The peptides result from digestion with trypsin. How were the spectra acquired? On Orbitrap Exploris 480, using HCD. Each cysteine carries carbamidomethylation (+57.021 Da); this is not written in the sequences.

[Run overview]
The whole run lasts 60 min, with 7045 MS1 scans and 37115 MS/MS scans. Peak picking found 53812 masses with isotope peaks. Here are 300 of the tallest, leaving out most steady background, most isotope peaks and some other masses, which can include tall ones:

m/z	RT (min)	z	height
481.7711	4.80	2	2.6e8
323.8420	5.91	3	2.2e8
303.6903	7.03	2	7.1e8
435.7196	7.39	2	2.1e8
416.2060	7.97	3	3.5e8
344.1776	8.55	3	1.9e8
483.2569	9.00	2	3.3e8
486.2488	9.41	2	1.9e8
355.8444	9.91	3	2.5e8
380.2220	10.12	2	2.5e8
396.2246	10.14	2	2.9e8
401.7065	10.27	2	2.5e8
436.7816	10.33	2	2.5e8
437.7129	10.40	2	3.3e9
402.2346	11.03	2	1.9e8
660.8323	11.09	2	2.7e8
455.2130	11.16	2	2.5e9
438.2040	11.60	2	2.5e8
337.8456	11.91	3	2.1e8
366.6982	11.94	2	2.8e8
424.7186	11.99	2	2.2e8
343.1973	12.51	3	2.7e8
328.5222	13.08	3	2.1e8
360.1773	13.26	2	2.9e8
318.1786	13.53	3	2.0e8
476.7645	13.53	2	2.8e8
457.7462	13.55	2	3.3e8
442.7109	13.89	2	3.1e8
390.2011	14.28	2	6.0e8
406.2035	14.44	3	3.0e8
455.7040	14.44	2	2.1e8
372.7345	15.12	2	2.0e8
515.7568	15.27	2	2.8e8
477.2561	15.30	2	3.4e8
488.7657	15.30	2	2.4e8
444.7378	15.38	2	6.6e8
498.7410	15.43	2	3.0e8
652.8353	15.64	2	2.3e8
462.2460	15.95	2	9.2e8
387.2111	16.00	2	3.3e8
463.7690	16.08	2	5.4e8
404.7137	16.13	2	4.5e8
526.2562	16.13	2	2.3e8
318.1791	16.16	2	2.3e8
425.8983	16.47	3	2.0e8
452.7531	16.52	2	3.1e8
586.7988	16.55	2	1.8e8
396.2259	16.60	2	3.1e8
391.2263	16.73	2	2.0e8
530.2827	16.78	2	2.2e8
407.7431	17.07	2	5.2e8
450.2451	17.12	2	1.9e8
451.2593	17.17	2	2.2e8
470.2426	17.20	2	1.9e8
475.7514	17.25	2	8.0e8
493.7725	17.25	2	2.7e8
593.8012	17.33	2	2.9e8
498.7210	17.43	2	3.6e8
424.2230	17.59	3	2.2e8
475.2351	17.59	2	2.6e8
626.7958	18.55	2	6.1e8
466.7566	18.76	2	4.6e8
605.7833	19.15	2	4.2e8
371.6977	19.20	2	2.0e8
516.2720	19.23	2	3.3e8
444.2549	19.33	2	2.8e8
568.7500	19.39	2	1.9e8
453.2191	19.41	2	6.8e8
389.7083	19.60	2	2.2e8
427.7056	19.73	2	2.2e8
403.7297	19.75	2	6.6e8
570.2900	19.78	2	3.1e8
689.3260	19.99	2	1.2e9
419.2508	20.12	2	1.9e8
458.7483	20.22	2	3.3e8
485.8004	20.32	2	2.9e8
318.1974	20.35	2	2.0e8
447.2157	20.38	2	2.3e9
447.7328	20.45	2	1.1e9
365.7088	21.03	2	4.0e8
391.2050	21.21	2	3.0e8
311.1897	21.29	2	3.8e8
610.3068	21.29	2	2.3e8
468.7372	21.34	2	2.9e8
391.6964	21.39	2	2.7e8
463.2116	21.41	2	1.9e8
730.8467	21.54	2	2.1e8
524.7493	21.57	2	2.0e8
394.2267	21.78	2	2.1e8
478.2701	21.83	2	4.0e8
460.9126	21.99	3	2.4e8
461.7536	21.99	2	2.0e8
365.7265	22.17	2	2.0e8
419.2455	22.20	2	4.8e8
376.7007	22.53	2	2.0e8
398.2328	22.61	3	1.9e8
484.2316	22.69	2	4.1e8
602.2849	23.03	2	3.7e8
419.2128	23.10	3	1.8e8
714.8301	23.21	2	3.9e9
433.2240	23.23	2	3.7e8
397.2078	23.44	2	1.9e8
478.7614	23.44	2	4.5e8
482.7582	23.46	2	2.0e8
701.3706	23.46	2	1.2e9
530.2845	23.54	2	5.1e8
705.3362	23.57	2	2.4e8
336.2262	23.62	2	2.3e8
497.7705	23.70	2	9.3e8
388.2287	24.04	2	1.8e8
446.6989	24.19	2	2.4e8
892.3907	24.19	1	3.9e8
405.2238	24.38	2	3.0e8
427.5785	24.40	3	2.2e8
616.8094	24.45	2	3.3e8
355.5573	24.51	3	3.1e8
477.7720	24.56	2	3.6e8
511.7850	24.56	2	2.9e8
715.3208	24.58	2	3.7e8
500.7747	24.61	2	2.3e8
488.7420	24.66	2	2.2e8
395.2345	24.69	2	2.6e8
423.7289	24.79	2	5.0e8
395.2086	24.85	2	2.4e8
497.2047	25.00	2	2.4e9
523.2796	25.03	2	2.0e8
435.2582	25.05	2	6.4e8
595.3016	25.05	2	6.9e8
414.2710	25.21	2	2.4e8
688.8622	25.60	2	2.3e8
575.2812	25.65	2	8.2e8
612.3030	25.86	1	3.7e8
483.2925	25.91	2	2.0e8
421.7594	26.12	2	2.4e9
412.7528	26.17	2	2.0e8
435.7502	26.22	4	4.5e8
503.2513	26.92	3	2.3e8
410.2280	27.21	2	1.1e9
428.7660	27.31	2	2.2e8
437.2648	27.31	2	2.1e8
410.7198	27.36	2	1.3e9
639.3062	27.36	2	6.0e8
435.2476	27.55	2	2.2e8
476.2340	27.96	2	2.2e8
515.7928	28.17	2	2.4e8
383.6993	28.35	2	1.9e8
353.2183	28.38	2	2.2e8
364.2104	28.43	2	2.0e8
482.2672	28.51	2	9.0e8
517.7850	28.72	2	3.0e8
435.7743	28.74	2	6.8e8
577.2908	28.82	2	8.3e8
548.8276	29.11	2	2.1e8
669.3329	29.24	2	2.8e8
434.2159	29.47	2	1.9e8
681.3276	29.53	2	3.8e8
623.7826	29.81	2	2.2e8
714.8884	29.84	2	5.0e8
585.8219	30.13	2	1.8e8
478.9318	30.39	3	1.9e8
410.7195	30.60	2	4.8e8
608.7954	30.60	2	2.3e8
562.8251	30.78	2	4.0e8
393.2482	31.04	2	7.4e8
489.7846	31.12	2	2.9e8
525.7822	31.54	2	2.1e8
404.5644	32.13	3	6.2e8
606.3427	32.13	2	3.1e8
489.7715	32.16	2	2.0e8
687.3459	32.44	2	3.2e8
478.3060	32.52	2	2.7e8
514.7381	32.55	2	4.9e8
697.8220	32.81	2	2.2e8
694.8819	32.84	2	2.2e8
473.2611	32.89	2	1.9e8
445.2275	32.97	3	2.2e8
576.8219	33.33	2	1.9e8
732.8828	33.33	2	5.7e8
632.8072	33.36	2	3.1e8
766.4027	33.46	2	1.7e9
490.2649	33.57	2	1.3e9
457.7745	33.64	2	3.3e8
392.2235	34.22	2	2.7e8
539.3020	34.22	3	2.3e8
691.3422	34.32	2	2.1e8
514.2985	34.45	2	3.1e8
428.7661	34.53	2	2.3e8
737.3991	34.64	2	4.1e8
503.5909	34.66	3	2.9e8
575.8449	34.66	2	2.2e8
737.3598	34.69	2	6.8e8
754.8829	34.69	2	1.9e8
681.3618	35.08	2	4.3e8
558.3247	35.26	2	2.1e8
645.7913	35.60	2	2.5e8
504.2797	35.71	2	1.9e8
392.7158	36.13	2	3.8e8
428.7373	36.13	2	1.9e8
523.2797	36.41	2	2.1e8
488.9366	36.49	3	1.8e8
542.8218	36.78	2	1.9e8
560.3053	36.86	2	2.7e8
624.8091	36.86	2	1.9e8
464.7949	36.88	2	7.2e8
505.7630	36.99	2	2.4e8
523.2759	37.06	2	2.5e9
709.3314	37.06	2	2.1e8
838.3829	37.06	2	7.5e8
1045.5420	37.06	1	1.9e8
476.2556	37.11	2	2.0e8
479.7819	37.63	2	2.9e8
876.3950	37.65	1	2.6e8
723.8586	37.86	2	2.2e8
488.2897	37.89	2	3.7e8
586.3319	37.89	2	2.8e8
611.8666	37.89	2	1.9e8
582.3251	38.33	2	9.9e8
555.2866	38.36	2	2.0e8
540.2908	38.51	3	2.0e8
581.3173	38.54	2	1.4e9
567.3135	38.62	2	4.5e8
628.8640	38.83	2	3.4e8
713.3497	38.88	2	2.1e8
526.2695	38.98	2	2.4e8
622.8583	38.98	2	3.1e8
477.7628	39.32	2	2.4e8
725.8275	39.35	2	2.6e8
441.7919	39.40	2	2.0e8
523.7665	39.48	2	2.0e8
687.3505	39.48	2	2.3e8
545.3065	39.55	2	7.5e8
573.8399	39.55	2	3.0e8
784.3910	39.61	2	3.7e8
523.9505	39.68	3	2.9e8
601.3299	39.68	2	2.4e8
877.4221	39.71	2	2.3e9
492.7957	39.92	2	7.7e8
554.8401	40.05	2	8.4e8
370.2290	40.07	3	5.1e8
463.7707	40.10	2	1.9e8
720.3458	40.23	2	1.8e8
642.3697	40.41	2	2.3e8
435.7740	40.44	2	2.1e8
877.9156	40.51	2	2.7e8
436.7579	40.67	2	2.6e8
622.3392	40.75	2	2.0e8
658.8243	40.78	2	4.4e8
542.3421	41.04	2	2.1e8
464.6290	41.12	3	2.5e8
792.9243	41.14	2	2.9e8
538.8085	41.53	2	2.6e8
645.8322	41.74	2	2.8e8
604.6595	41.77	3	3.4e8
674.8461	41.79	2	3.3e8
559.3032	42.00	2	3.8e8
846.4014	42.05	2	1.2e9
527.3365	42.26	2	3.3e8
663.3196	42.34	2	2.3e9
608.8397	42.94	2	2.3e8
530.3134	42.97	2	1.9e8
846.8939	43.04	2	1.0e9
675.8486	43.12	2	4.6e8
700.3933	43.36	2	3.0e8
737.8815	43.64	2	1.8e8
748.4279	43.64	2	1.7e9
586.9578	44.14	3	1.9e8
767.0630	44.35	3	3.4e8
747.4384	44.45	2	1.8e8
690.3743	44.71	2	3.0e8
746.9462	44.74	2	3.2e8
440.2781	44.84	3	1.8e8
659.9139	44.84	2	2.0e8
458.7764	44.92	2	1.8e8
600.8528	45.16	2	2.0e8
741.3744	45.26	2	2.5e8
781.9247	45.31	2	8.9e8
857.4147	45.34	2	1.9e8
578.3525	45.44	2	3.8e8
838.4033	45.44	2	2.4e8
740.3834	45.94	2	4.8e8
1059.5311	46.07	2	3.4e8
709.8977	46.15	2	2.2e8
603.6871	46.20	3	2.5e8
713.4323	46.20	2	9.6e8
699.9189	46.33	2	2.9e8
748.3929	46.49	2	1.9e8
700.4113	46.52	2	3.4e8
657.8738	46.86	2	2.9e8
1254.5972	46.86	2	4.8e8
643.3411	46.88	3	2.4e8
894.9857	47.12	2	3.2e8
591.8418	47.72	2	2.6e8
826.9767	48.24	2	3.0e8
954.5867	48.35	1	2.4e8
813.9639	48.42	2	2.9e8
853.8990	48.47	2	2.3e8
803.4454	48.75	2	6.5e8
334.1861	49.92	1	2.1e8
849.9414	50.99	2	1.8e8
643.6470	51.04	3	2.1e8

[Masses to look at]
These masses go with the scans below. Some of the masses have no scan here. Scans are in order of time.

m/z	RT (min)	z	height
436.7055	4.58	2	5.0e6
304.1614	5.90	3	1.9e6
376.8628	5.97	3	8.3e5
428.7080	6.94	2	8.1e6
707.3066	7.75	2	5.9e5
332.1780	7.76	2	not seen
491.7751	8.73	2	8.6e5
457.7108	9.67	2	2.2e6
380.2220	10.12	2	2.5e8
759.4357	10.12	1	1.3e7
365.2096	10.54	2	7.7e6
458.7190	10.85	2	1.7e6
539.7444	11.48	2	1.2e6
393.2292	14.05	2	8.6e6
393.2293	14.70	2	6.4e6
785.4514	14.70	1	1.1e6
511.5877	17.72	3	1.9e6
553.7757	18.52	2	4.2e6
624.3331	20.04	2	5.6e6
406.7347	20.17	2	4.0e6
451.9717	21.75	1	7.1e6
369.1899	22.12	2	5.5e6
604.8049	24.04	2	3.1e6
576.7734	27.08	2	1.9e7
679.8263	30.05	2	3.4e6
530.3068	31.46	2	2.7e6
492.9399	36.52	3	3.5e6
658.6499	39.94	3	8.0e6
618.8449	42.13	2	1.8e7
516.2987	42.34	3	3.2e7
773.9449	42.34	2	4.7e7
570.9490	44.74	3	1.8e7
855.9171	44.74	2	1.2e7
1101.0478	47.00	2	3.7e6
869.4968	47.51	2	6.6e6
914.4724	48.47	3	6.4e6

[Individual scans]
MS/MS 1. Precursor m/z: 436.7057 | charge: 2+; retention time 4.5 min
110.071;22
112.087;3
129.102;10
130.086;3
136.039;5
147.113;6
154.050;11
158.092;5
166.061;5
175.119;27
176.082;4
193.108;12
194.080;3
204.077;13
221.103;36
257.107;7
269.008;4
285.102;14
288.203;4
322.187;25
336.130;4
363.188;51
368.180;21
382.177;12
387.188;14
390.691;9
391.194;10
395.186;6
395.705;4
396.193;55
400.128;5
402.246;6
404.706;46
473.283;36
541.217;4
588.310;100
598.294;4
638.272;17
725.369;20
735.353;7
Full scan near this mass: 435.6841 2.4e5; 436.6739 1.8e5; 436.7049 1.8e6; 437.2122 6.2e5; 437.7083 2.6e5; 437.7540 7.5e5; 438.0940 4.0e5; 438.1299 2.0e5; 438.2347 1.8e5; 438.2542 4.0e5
Plausible peptides:
#1 M[Oxidation]HDANIR	99%
Labelled peaks:
110.07,immonium H
112.09,immonium R-NH3
158.09,y1-NH3
175.12,y1
221.10,b2-CH4SO
257.11,a2
285.10,b2
288.20,y2
336.13,b3-CH4SO
363.19,y6++
400.13,b3
402.25,y3
404.71,prec-CH4SO++
473.28,y4
588.31,y5
725.37,y6

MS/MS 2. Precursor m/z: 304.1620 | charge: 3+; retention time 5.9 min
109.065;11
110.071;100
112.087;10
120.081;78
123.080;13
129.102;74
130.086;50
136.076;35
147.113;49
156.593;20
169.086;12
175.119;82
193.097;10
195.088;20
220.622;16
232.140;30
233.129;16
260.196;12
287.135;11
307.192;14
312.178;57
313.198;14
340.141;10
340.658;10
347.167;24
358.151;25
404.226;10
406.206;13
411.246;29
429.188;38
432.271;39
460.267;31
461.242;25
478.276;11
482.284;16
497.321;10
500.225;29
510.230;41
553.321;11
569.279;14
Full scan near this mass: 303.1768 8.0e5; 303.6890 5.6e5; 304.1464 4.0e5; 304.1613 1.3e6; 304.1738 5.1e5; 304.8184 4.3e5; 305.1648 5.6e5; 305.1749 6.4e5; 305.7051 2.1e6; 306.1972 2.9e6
Plausible peptides:
#1 HGYAAVHR	90%
Labelled peaks:
110.07,immonium H
112.09,immonium R-NH3
136.08,immonium Y
156.59,y2++
175.12,y1
195.09,b2
312.18,y2
340.14,b3-H2O
358.15,b3
411.25,y3
429.19,b4
482.28,y4
500.23,b5
553.32,y5

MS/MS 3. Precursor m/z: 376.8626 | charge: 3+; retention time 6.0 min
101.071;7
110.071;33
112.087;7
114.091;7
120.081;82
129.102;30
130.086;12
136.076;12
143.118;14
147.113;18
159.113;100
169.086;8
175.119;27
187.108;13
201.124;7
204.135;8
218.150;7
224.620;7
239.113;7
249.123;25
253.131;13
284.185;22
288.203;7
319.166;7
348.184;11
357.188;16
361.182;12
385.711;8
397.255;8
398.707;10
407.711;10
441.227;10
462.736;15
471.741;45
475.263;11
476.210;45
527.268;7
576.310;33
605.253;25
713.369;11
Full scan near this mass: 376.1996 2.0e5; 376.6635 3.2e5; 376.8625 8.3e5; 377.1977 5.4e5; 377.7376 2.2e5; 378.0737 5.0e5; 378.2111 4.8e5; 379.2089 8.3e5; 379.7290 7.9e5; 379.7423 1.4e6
Plausible peptides:
#1 SVGATHTVNSR	99%
Labelled peaks:
110.07,immonium H
112.09,immonium R-NH3
159.11,a2
175.12,y1
187.11,b2
201.12,int(TV)
239.11,int(TH)
348.18,y6-H2O++
357.19,y6++
398.71,y7-H2O++
407.71,y7++
462.74,y9-H2O++
471.74,y9++
475.26,y4
576.31,y5
713.37,y6

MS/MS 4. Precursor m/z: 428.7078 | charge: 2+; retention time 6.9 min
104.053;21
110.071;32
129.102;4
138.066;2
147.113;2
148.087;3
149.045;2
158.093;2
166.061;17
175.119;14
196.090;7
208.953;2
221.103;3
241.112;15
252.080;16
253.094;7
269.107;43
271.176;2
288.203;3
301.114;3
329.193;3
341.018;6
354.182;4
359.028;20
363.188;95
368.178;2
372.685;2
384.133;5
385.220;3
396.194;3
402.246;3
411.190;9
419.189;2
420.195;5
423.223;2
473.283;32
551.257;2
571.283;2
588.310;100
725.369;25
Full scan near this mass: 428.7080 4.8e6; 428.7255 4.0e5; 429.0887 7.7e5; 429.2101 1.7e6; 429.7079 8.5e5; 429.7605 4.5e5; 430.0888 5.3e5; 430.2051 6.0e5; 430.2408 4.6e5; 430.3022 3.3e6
Relative to scan 1, this peptide measures about 16.00 Da lighter. Recurring here: that scan's y1, y2, y3, y4, y5, y6 and y6++. Moved by the same mass: scan 1's b2 to 269.11, b3 to 384.13.
Plausible peptides:
#1 MHDANIR	99%
Labelled peaks:
104.05,immonium M
110.07,immonium H
158.09,y1-NH3
175.12,y1
241.11,a2
253.09,int(HD)
269.11,b2
271.18,y2-NH3
288.20,y2
301.11,int(DAN)
354.18,y6-H2O++
363.19,y6++
384.13,b3
385.22,y3-NH3
402.25,y3
420.20,prec-NH3++
473.28,y4
571.28,y5-NH3
588.31,y5
725.37,y6

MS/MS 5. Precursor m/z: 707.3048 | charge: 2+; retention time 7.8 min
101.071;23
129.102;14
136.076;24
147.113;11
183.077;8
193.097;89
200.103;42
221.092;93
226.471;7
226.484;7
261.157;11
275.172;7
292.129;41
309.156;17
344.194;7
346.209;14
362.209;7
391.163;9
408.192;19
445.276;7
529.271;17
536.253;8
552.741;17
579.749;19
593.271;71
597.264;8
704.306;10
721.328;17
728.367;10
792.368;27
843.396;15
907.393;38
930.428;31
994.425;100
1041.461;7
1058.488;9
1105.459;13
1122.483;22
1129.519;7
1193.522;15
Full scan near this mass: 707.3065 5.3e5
Plausible peptides:
#1 GYAQSDAQGQM[Oxidation]NK	99%
Labelled peaks:
101.07,immonium Q
129.10,y1-H2O
136.08,immonium Y
147.11,y1
193.10,a2
200.10,int(AQ)
221.09,b2
261.16,y2
292.13,b3
344.19,y3-CH4SO
391.16,y3-NH3
408.19,y3
529.27,y5-CH4SO
536.25,y4
552.74,y10-H2O++
593.27,y5
597.26,y11++
704.31,y6-NH3
721.33,y6
728.37,y7-CH4SO
792.37,y7
843.40,y8-CH4SO
907.39,y8
930.43,y9-CH4SO
994.43,y9
1058.49,y10-CH4SO
1105.46,y10-NH3
1122.48,y10
1129.52,y11-CH4SO
1193.52,y11

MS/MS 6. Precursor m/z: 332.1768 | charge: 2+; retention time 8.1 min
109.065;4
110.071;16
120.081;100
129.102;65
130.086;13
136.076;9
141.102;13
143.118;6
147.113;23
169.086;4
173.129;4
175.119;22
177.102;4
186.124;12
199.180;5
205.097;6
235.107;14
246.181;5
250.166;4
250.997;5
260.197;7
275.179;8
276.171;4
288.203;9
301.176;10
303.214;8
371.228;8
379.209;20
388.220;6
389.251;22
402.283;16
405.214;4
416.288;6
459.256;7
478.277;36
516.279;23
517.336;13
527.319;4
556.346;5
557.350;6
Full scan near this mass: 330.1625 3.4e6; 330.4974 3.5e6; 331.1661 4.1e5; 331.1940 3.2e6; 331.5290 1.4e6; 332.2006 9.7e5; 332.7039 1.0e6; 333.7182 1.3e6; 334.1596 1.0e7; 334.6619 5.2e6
Plausible peptides:
#1 FGAGPSK	95%
Labelled peaks:
120.08,immonium F
129.10,y1-H2O
130.09,y1-NH3
147.11,y1
177.10,a2
205.10,b2
388.22,y4
459.26,y5
516.28,y6

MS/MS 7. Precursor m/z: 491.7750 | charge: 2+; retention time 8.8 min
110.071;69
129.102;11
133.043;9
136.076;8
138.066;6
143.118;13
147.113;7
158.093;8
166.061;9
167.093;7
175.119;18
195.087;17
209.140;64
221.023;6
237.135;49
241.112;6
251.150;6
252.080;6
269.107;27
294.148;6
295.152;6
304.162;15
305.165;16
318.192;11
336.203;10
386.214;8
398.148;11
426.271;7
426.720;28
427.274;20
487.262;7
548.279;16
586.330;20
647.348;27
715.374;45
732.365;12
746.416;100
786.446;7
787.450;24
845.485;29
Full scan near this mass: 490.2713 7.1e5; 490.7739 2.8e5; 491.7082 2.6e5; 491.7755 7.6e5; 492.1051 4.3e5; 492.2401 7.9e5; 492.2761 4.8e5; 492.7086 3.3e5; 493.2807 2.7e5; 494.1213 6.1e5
Plausible peptides:
#1 HVVVSAGGTR	99%
Labelled peaks:
110.07,immonium H
158.09,y1-NH3
175.12,y1
209.14,a2
237.14,b2
318.19,b3-H2O
336.20,b3
548.28,y6
647.35,y7
746.42,y8
845.49,y9
Probable co-eluting peptide: MHEVTPGGR (2+, m/z 492.24): b2 269.11, y4 386.21, b3 398.15, y5 487.26, y6 586.33, y7 715.37

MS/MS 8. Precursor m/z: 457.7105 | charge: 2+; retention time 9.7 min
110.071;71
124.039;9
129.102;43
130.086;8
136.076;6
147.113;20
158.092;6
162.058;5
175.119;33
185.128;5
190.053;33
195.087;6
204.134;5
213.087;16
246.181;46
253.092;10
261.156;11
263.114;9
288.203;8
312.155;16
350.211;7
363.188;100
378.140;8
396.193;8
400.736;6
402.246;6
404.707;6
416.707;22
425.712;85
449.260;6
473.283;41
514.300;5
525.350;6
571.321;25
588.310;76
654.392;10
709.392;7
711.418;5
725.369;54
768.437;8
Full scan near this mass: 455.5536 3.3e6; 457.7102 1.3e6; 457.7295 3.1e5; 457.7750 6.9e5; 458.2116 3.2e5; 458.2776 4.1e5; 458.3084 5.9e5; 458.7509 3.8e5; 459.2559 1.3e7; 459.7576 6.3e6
Compared with scan 1, the neutral mass is about 42.01 Da heavier. Shared peaks include scan 1's y1, y2, y3, y4, y5, y6 and y6++.
Plausible peptides:
#1 [Acetyl]-M[Oxidation]HDANIR	99%
Labelled peaks:
110.07,immonium H
158.09,y1-NH3
162.06,a1
175.12,y1
190.05,b1
253.09,int(HD)
263.11,b2-CH4SO
288.20,y2
363.19,y6++
378.14,b3-CH4SO
402.25,y3
425.71,prec-CH4SO++
473.28,y4
588.31,y5
725.37,y6
Probable co-eluting peptide: RGVIVEGGK (2+, m/z 457.77): y1 147.11, y2 204.13, y3 261.16, b5 525.35, b6 654.39, b7 711.42, b8 768.44

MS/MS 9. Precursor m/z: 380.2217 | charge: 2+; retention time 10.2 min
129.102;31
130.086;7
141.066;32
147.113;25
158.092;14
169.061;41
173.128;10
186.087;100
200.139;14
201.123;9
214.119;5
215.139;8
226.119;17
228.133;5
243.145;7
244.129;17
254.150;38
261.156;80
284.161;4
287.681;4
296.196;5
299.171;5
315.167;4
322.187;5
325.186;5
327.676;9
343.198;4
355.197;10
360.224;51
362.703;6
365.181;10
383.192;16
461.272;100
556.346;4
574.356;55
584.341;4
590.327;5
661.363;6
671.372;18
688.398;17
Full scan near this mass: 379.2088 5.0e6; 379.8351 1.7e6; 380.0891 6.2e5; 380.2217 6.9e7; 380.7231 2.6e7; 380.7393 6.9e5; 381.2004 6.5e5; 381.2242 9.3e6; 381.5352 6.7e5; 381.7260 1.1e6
Plausible peptides:
#1 ANITVNK	99%
Labelled peaks:
129.10,y1-H2O
130.09,y1-NH3
147.11,y1
158.09,a2
169.06,b2-NH3
173.13,int(TV-CO)
186.09,b2
200.14,int(NI-CO)
201.12,int(TV)
214.12,int(VN)
215.14,int(IT)
228.13,int(NI)
243.15,y2-H2O
244.13,y2-NH3
261.16,y2
287.68,y5++
299.17,b3
315.17,int(TVN)
343.20,y3-NH3
360.22,y3
383.19,b4-NH3
461.27,y4
556.35,y5-H2O
574.36,y5
671.37,y6-NH3
688.40,y6

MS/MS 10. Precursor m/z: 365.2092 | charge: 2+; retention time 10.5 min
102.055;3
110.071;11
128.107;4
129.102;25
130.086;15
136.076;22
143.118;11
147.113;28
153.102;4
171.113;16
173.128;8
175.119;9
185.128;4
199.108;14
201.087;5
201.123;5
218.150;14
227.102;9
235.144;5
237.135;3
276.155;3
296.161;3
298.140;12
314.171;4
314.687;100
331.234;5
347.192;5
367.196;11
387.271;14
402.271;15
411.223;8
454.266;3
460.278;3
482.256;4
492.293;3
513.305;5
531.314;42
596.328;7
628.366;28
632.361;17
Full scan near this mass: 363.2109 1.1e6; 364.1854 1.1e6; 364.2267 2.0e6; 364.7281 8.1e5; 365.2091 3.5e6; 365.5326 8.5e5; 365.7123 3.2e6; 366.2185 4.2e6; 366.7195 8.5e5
Plausible peptides:
#1 TPEALAK	99%
Labelled peaks:
102.06,immonium E
129.10,y1-H2O
130.09,y1-NH3
147.11,y1
171.11,a2
185.13,int(AL)
199.11,b2
201.09,int(EA)
201.12,y2-NH3
218.15,y2
227.10,int(PE)
296.16,int(EAL-H2O)
298.14,int(PEA)
314.17,int(EAL)
314.69,y6++
331.23,y3
402.27,y4
411.22,int(PEAL)
513.31,y5-H2O
531.31,y5
628.37,y6

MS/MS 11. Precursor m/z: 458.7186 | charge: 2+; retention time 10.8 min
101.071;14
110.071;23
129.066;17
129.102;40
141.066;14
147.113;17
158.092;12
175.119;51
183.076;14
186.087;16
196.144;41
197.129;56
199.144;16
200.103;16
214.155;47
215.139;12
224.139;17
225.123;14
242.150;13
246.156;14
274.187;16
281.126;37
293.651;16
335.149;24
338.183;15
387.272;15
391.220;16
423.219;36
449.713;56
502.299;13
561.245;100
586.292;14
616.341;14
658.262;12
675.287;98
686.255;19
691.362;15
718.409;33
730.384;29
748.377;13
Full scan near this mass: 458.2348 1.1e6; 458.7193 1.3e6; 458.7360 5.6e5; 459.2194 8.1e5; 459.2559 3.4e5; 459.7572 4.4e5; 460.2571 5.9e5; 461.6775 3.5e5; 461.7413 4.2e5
Plausible peptides:
#1 QINPECR	98%
Labelled peaks:
101.07,a1
158.09,y1-NH3
175.12,y1
214.16,a2
224.14,b2-H2O
225.12,b2-NH3
242.15,b2
281.13,y4++
335.15,y2
338.18,b3-H2O
449.71,prec-H2O++
561.25,y4
658.26,y5-NH3
675.29,y5

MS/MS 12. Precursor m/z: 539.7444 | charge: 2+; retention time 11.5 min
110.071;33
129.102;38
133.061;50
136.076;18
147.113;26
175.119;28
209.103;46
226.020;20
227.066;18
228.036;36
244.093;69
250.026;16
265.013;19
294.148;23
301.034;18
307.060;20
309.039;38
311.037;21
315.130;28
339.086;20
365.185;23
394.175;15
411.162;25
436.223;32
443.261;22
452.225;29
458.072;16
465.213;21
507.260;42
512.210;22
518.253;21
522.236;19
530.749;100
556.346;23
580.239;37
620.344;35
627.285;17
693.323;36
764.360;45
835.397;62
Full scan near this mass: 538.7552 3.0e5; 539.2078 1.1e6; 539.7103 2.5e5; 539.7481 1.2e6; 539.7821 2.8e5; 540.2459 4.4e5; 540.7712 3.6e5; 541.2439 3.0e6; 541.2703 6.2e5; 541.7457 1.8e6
Plausible peptides:
#1 DQAAIDASCK	99%
Labelled peaks:
129.10,y1-H2O
147.11,y1
227.07,b2-NH3
244.09,b2
315.13,b3
394.18,y3
465.21,y4
580.24,y5
693.32,y6
764.36,y7
835.40,y8

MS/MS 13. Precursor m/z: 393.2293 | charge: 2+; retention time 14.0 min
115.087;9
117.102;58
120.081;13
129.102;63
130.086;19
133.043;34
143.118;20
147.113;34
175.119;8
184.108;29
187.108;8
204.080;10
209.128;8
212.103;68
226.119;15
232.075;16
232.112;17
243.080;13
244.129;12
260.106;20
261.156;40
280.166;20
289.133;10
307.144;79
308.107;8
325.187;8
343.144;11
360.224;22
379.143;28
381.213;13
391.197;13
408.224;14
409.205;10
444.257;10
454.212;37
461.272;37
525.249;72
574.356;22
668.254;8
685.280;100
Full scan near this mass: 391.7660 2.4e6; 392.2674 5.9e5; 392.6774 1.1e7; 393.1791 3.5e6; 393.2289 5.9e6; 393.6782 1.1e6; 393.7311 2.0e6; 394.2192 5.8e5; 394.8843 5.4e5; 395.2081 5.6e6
Compared with scan 9, the neutral mass is about 26.02 Da heavier. Recurring here: that scan's y1, y2, y3, y4 and y5. Moved by the same mass: scan 9's b2 to 212.10, b3 to 325.19.
Plausible peptides:
#1 [Delta:H(2)C(2)]-ANITVNK	85%
Labelled peaks:
129.10,y1-H2O
130.09,y1-NH3
147.11,y1
184.11,a2
212.10,b2
244.13,y2-NH3
261.16,y2
325.19,b3
360.22,y3
408.22,b4-H2O
409.21,b4-NH3
461.27,y4
574.36,y5

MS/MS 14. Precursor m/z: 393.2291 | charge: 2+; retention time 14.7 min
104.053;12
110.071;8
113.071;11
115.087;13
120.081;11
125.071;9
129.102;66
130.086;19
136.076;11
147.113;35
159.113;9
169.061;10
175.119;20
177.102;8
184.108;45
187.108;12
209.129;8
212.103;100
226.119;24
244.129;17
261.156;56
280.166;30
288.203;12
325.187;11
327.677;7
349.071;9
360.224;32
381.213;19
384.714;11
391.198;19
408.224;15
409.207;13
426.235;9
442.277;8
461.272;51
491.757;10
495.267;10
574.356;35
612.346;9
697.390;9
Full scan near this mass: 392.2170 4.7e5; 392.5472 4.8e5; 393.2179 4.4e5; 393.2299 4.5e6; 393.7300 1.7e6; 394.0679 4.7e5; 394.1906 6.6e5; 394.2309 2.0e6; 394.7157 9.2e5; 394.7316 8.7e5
The same precursor as scan 13. Shared peaks include scan 13's b2, b3, y1, y2, y3, y4 and y5.
Plausible peptides:
#1 [Delta:H(2)C(2)]-ANITVNK	85%
Labelled peaks:
129.10,y1-H2O
130.09,y1-NH3
147.11,y1
184.11,a2
212.10,b2
244.13,y2-NH3
261.16,y2
325.19,b3
360.22,y3
384.71,prec-NH3++
408.22,b4-H2O
409.21,b4-NH3
426.24,b4
461.27,y4
574.36,y5

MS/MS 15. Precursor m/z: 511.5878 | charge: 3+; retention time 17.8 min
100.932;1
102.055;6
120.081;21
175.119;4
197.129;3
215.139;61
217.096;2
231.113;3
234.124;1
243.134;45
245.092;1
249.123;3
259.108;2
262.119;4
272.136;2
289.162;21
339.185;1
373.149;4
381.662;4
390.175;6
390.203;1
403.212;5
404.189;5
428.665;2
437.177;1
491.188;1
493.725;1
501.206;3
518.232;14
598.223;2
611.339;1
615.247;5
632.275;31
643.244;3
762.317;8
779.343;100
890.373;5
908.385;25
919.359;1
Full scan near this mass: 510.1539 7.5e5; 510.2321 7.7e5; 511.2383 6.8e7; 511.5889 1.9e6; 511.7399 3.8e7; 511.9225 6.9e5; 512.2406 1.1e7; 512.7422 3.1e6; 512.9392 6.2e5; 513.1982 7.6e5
Plausible peptides: no peptide assigned
Part of the spectrum fits: LEFNNDNR (2+, m/z 511.24): y1 175.12, b2 243.13, y2 289.16, b3 390.20, y3 404.19, y4 518.23, y5 632.28, y6 779.34, y7 908.39

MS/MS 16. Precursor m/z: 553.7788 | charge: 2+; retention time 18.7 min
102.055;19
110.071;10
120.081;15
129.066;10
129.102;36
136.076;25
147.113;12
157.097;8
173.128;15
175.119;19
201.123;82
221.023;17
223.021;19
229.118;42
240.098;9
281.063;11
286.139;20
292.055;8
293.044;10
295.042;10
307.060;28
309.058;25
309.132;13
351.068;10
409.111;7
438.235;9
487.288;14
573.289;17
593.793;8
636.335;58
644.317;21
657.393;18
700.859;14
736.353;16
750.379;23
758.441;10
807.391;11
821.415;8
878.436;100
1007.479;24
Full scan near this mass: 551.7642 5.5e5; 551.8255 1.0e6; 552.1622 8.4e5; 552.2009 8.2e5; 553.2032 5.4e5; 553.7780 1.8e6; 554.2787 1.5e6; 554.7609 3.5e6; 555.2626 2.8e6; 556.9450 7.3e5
Plausible peptides:
#1 VEGANPTGSFK	99%
Labelled peaks:
102.06,immonium E
120.08,immonium F
129.07,int(GA)
129.10,y1-H2O
147.11,y1
201.12,a2
229.12,b2
286.14,b3
438.24,y4
636.34,y6
750.38,y7
821.42,y8
878.44,y9
1007.48,y10

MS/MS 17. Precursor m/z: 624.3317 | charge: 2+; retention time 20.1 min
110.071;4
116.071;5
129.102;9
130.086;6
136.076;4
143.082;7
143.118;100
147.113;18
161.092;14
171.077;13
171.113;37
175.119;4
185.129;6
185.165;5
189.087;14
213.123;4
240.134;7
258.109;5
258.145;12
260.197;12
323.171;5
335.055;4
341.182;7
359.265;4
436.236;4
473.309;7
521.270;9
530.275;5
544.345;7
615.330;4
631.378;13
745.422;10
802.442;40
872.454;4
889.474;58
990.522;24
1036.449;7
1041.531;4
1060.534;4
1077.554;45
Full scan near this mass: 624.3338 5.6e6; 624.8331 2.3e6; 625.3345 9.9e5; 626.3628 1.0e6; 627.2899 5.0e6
Plausible peptides:
#1 GISTSGNSANVIK	99%
Labelled peaks:
129.10,y1-H2O
130.09,y1-NH3
143.12,a2
147.11,y1
161.09,int(ST-CO)
171.08,int(ST-H2O)
171.11,b2
189.09,int(ST)
240.13,b3-H2O
258.15,b3
260.20,y2
341.18,b4-H2O
359.27,y3
436.24,y9-H2O++
473.31,y4
530.28,y11-H2O++
544.35,y5
615.33,prec-H2O++
631.38,y6
745.42,y7
802.44,y8
872.45,y9-NH3
889.47,y9
990.52,y10
1060.53,y11-NH3
1077.55,y11

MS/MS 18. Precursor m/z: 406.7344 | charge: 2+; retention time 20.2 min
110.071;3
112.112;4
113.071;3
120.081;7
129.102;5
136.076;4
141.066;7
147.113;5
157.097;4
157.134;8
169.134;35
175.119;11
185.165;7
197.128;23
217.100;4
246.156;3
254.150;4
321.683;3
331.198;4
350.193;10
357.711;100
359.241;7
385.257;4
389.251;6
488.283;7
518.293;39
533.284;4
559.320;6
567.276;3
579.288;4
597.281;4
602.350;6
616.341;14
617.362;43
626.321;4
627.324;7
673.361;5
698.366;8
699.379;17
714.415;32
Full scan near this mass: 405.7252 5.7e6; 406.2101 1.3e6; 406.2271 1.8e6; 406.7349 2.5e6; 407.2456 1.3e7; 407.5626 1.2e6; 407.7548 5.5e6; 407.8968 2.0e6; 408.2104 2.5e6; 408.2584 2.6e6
Plausible peptides:
#1 LGPGELAR	90%
Labelled peaks:
175.12,y1
246.16,y2
321.68,y6++
350.19,y7++
359.24,y3
488.28,y4
699.38,y7
Probable co-eluting peptide: VPVETLR (2+, m/z 407.24): b2 197.13, y3 389.25, y4 518.29, y5 617.36, y6 714.42

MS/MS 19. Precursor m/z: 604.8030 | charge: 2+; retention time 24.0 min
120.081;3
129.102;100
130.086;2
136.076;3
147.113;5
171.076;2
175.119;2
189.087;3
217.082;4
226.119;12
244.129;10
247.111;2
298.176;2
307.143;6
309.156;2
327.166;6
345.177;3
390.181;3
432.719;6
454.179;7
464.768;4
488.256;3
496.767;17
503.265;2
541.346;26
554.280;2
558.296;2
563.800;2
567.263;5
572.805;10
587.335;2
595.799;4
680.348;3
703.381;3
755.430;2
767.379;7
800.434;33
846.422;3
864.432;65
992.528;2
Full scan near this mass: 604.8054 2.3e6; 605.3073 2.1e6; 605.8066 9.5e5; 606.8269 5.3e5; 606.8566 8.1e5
Plausible peptides:
#1 TDKPSLLM[Oxidation]CK	99%
Labelled peaks:
129.10,y1-H2O
130.09,y1-NH3
147.11,y1
189.09,a2
217.08,b2
244.13,int(DK)
298.18,int(PSL)
307.14,y2
327.17,b3-H2O
345.18,b3
390.18,y3-CH4SO
432.72,y7++
454.18,y3
464.77,y8-CH4SO++
488.26,y8-NH3++
496.77,y8++
503.27,y4-CH4SO
554.28,y9++
558.30,int(PSLLM[Oxidation])
567.26,y4
572.81,prec-CH4SO++
595.80,prec-H2O++
680.35,y5
703.38,y6-CH4SO
755.43,b7
767.38,y6
800.43,y7-CH4SO
846.42,y7-H2O
864.43,y7
992.53,y8

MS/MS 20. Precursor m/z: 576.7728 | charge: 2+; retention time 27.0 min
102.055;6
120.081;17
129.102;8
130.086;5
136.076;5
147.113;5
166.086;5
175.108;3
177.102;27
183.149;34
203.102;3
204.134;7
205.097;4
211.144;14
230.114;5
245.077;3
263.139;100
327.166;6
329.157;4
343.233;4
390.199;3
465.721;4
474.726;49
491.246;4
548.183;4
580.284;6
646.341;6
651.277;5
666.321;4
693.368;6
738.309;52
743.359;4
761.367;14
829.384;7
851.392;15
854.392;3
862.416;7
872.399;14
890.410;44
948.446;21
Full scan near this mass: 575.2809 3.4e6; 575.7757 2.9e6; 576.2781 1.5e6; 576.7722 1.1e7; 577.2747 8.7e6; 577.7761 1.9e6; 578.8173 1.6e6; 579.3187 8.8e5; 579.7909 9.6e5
Plausible peptides:
#1 GFPISCTGEGK	99%
Labelled peaks:
102.06,immonium E
120.08,immonium F
129.10,y1-H2O
130.09,y1-NH3
147.11,y1
177.10,a2
183.15,int(PI-CO)
204.13,y2
205.10,b2
211.14,int(PI)
390.20,y4
465.72,y9-H2O++
474.73,y9++
491.25,y5
651.28,y6
738.31,y7
851.39,y8
948.45,y9

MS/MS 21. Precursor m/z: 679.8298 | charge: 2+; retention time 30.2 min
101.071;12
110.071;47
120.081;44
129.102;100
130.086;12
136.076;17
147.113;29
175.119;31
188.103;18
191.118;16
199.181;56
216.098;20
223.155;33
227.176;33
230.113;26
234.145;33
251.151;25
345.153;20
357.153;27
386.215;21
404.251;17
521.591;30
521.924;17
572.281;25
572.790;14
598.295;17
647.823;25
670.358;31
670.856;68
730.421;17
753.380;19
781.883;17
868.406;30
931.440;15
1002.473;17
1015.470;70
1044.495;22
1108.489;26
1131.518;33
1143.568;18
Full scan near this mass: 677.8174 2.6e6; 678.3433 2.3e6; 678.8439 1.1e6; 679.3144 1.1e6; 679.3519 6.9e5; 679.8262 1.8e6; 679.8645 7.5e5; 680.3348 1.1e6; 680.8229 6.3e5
Plausible peptides:
#1 NTKFDSFDGISK	99%
Labelled peaks:
120.08,immonium F
129.10,y1-H2O
130.09,y1-NH3
147.11,y1
188.10,a2
216.10,b2
234.15,y2
404.25,y4
753.38,y7
868.41,y8
1015.47,y9
1108.49,b10-NH3
1143.57,y10

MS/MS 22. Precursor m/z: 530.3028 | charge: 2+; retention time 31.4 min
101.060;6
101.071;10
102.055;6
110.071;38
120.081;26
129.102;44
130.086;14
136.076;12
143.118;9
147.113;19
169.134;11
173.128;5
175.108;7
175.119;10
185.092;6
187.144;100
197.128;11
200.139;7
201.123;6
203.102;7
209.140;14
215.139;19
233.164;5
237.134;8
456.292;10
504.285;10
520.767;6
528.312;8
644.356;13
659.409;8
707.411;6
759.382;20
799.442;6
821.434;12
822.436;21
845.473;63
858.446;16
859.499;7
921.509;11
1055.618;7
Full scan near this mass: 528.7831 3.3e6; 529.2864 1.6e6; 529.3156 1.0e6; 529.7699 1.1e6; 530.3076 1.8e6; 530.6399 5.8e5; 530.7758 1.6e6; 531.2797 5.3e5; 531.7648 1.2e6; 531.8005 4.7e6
Plausible peptides:
#1 TLGELNTIAK	90%
Labelled peaks:
102.06,immonium E
129.10,y1-H2O
130.09,y1-NH3
147.11,y1
187.14,a2
197.13,b2-H2O
200.14,y2-H2O
201.12,y2-NH3
215.14,b2
528.31,y5-H2O
659.41,y6
845.47,y8

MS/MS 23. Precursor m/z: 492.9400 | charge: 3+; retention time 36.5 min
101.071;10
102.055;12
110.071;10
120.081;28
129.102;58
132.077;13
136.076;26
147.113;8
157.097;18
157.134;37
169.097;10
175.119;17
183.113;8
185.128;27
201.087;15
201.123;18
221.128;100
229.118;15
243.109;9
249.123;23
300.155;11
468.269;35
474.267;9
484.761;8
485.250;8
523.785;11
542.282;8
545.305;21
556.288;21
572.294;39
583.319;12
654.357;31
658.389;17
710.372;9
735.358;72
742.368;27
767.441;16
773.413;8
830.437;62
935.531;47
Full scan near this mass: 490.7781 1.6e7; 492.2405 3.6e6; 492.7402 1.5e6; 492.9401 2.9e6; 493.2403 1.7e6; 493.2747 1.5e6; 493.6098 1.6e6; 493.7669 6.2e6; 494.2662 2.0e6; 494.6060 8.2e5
Plausible peptides:
#1 LAEVEPALAEVAHK	90%
Labelled peaks:
102.06,immonium E
110.07,immonium H
129.10,y1-H2O
147.11,y1
157.13,a2
185.13,b2
300.16,int(AEV)
468.27,y9++
523.79,y10-H2O++
542.28,b5
583.32,y5
654.36,y6
710.37,b7
767.44,y7
935.53,y9

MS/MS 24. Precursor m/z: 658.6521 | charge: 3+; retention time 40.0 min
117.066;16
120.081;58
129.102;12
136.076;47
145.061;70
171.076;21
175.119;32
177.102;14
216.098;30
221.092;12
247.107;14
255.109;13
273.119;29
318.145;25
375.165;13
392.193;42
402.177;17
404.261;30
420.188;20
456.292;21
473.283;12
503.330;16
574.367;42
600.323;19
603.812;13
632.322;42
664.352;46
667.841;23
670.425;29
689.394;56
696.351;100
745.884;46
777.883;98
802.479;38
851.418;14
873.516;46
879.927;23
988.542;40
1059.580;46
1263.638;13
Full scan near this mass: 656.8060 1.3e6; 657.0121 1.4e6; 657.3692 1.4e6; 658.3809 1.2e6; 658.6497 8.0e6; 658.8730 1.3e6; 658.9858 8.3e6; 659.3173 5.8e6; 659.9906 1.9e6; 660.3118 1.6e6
Plausible peptides:
#1 SGAGFYGAGM[Oxidation]ADALDAVTKR	99%
Labelled peaks:
117.07,a2
120.08,immonium F
136.08,immonium Y
145.06,b2
175.12,y1
216.10,b3
221.09,int(YG)
255.11,b4-H2O
273.12,b4
392.19,a5
402.18,b5-H2O
404.26,y3
420.19,b5
503.33,y4
574.37,y5
600.32,y12-CH4SO++
603.81,y11++
632.32,y12++
664.35,y14-CH4SO++
667.84,y13++
689.39,y6
696.35,y14++
745.88,y15-CH4SO++
777.88,y15++
802.48,y7
851.42,y16++
873.52,y8
879.93,y17++
988.54,y9
1059.58,y10
1263.64,y12

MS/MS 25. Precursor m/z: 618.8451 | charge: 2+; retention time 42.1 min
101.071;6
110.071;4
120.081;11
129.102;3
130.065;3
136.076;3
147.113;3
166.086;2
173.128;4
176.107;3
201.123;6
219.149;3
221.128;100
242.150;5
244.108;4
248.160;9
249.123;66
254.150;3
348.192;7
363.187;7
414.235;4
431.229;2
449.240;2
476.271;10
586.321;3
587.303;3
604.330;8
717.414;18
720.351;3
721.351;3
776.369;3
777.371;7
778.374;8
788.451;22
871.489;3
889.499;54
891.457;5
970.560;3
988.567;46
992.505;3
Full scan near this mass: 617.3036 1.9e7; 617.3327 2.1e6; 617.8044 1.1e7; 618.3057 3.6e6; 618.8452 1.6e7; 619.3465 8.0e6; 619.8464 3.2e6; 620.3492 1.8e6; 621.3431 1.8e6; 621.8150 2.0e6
Plausible peptides:
#1 TFVTALQLDTK	99%
Labelled peaks:
101.07,immonium Q
120.08,immonium F
129.10,y1-H2O
147.11,y1
173.13,int(VT-CO)
201.12,int(VT)
221.13,a2
242.15,int(LQ)
248.16,y2
249.12,b2
348.19,b3
363.19,y3
414.24,int(TALQ)
431.23,b4-H2O
449.24,b4
476.27,y4
586.32,y5-H2O
587.30,y5-NH3
604.33,y5
717.41,y6
788.45,y7
871.49,y8-H2O
889.50,y8
970.56,y9-H2O
988.57,y9

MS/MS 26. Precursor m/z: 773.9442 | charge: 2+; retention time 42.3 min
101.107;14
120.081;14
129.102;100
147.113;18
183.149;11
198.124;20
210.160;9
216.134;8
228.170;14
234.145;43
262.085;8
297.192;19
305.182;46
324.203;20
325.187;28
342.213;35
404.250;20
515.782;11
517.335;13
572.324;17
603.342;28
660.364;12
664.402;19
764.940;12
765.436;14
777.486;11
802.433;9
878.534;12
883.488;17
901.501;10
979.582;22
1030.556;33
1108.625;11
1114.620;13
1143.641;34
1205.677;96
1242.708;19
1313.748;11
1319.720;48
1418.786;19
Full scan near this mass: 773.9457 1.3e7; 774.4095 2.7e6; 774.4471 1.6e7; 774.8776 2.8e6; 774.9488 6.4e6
Plausible peptides:
#1 KVNPETTLFLVASK	99%
Labelled peaks:
101.11,a1
120.08,immonium F
129.10,y1-H2O
147.11,y1
210.16,b2-H2O
216.13,y2-H2O
228.17,b2
234.15,y2
305.18,y3
324.20,b3-H2O
325.19,b3-NH3
342.21,b3
404.25,y4
515.78,b9++
517.34,y5
572.32,b10++
603.34,y11++
660.36,y12++
664.40,y6
764.94,prec-H2O++
765.44,prec-NH3++
777.49,y7
878.53,y8
883.49,b8
979.58,y9
1030.56,b9
1108.63,y10
1143.64,b10
1205.68,y11
1242.71,b11
1313.75,b12
1319.72,y12
1418.79,y13

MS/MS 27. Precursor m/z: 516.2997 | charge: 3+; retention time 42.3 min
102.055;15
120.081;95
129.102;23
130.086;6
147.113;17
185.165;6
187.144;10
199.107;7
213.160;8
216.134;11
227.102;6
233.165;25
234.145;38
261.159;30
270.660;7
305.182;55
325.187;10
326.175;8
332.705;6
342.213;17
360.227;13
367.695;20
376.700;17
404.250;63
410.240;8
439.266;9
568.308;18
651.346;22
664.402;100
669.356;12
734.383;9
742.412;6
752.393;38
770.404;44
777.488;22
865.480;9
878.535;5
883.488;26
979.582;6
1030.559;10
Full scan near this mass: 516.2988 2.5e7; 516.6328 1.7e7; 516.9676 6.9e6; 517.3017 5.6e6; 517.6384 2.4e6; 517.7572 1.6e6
Same neutral mass as scan 26, at another charge and at about the same time. The peaks in common include scan 26's y1, y2, y3, y4, y6, y7, y8 and y9.
Plausible peptides:
#1 KVNPETTLFLVASK	99%
Labelled peaks:
102.06,immonium E
120.08,immonium F
129.10,y1-H2O
130.09,y1-NH3
147.11,y1
185.17,int(LV-CO)
199.11,int(PE-CO)
213.16,int(LV)
216.13,y2-H2O
227.10,int(PE)
233.17,int(LF-CO)
234.15,y2
261.16,int(LF)
305.18,y3
325.19,b3-NH3
326.18,b6-H2O++
332.71,y6++
342.21,b3
360.23,int(FLV)
376.70,b7-H2O++
404.25,y4
439.27,b4
568.31,b5
651.35,b6-H2O
664.40,y6
669.36,b6
742.41,a7
752.39,b7-H2O
770.40,b7
777.49,y7
865.48,b8-H2O
878.54,y8
883.49,b8
979.58,y9
1030.56,b9

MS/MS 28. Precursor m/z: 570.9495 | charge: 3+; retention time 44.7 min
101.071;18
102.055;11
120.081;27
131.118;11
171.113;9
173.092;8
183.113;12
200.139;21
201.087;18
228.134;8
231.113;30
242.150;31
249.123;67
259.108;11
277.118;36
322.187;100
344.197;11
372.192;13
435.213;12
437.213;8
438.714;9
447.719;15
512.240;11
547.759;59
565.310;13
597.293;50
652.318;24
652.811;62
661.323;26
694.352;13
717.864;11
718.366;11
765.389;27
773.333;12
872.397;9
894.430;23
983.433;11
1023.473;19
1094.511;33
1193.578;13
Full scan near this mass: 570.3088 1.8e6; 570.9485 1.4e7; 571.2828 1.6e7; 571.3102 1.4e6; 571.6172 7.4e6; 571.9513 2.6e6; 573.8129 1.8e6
Plausible peptides:
#1 EFIQVAEEAEKDFR	99%
Labelled peaks:
101.07,immonium Q
102.06,a1
120.08,immonium F
171.11,int(VA)
173.09,int(AE-CO)
200.14,int(QV-CO)
201.09,int(AE)
228.13,int(QV)
242.15,int(IQ)
249.12,a2
259.11,b2-H2O
277.12,b2
322.19,y2
372.19,b3-H2O
437.21,y3
438.71,y7-H2O++
447.72,y7++
512.24,y8++
547.76,y9++
565.31,y4
597.29,y10++
652.32,y11-H2O++
652.81,y11-NH3++
661.32,y11++
694.35,y5
717.86,y12++
718.37,y12++ isotope
765.39,y6
894.43,y7
1023.47,y8
1094.51,y9
1193.58,y10

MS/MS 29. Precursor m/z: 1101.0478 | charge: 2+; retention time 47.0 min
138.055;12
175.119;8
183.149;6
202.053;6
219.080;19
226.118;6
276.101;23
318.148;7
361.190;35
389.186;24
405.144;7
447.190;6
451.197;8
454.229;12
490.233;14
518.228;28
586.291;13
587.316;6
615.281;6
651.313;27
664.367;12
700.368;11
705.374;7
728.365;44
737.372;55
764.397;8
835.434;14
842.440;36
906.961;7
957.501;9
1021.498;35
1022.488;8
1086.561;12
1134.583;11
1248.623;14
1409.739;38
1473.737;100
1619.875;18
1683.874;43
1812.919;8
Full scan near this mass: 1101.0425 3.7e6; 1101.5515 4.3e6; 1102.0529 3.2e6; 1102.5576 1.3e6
Plausible peptides:
#1 AM[Oxidation]GIEPLPQNLGEAISLM[Oxidation]ER	99%
Labelled peaks:
175.12,y1
219.08,b2
226.12,int(PQ)
276.10,b3
318.15,int(M[Oxidation]GI)
361.19,a4
389.19,b4
447.19,int(M[Oxidation]GIE)
451.20,y3
454.23,b5-CH4SO
490.23,a5
518.23,b5
587.32,y5-CH4SO
615.28,b6
651.31,y5
664.37,b7-CH4SO
700.37,a7
705.37,y13-CH4SO++
728.37,b7
737.37,y13++
764.40,y6
835.43,y7
842.44,y15++
906.96,y16++
957.50,y9-CH4SO
1021.50,y9
1134.58,y10
1248.62,y11
1409.74,y13-CH4SO
1473.74,y13
1619.88,y15-CH4SO
1683.87,y15
1812.92,y16

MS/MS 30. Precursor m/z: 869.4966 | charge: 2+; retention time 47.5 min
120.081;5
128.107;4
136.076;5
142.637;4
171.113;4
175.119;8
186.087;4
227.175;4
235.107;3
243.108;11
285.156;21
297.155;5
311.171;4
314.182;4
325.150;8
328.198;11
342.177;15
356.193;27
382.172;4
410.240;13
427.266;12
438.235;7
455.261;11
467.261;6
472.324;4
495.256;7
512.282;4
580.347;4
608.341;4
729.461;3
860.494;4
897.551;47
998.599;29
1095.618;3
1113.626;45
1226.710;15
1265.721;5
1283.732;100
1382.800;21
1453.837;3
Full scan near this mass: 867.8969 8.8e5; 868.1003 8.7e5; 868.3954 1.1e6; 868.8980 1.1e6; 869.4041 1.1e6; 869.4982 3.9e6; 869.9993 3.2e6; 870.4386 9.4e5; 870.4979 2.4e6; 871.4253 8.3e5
Plausible peptides:
#1 IGNAVGLDTPASAVALLR	99%
Labelled peaks:
171.11,b2
175.12,y1
186.09,int(NA)
227.18,int(LL)
243.11,int(GNA)
285.16,b3
328.20,a4
342.18,int(GNAV)
356.19,b4
427.27,a5
438.24,b5-NH3
455.26,b5
472.32,y4
495.26,b6-NH3
512.28,b6
608.34,b7-NH3
729.46,y7
860.49,prec-H2O++
897.55,y9
998.60,y10
1095.62,y11-H2O
1113.63,y11
1226.71,y12
1265.72,y13-H2O
1283.73,y13
1382.80,y14
1453.84,y15

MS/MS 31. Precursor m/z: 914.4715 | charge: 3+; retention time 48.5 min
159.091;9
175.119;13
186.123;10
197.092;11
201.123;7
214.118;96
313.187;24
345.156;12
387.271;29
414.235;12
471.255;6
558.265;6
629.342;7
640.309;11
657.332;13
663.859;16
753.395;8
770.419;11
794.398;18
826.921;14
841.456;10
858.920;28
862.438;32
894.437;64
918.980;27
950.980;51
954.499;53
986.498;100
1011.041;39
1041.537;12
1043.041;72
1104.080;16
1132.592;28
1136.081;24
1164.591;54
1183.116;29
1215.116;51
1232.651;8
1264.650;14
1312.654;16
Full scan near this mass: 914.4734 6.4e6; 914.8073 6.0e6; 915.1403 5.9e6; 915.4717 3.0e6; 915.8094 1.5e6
Plausible peptides:
#1 VNVTGWLALAENM[Oxidation]PSGTATRPGDVLR	99%
Labelled peaks:
159.09,immonium W
175.12,y1
186.12,a2
197.09,b2-NH3
201.12,int(VT)
214.12,b2
313.19,b3
345.16,int(TGW)
387.27,y3
414.24,b4
471.26,b5
629.34,a6
640.31,b6-NH3
657.33,b6
663.86,y13++
753.40,b7-NH3
770.42,b7
794.40,y15++
826.92,y16-CH4SO++
841.46,b8
858.92,y16++
862.44,y17-CH4SO++
894.44,y17++
918.98,y18-CH4SO++
950.98,y18++
954.50,y19-CH4SO++
986.50,y19++
1011.04,y20-CH4SO++
1043.04,y20++
1104.08,y21-CH4SO++
1132.59,y22-CH4SO++
1136.08,y21++
1164.59,y22++
1183.12,y23-CH4SO++
1215.12,y23++
1232.65,y24-CH4SO++
1264.65,y24++
1312.65,y25-H2O++

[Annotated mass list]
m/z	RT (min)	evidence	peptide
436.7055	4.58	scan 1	M[Oxidation]HDANIR
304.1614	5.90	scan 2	HGYAAVHR
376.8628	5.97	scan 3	SVGATHTVNSR
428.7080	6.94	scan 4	MHDANIR
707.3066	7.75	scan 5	GYAQSDAQGQM[Oxidation]NK
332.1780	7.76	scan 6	FGAGPSK
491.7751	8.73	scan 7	HVVVSAGGTR
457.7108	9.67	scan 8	[Acetyl]-M[Oxidation]HDANIR
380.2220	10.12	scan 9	ANITVNK
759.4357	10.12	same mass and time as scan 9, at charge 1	ANITVNK
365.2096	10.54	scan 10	TPEALAK
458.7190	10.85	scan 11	QINPECR
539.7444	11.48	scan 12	DQAAIDASCK
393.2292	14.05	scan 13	[Delta:H(2)C(2)]-ANITVNK
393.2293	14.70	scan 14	[Delta:H(2)C(2)]-ANITVNK
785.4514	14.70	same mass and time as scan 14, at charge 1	[Delta:H(2)C(2)]-ANITVNK
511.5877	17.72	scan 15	unknown
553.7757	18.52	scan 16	VEGANPTGSFK
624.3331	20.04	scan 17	GISTSGNSANVIK
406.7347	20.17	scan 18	LGPGELAR
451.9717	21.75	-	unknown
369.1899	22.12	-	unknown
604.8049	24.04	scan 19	TDKPSLLM[Oxidation]CK
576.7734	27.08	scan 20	GFPISCTGEGK
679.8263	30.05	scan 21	NTKFDSFDGISK
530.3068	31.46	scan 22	TLGELNTIAK
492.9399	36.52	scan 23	LAEVEPALAEVAHK
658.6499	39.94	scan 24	SGAGFYGAGM[Oxidation]ADALDAVTKR
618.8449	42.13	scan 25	TFVTALQLDTK
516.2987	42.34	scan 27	KVNPETTLFLVASK
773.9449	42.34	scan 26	KVNPETTLFLVASK
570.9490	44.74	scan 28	EFIQVAEEAEKDFR
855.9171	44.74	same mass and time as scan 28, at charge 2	EFIQVAEEAEKDFR
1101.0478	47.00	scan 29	AM[Oxidation]GIEPLPQNLGEAISLM[Oxidation]ER
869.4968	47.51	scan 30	IGNAVGLDTPASAVALLR
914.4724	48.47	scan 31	VNVTGWLALAENM[Oxidation]PSGTATRPGDVLR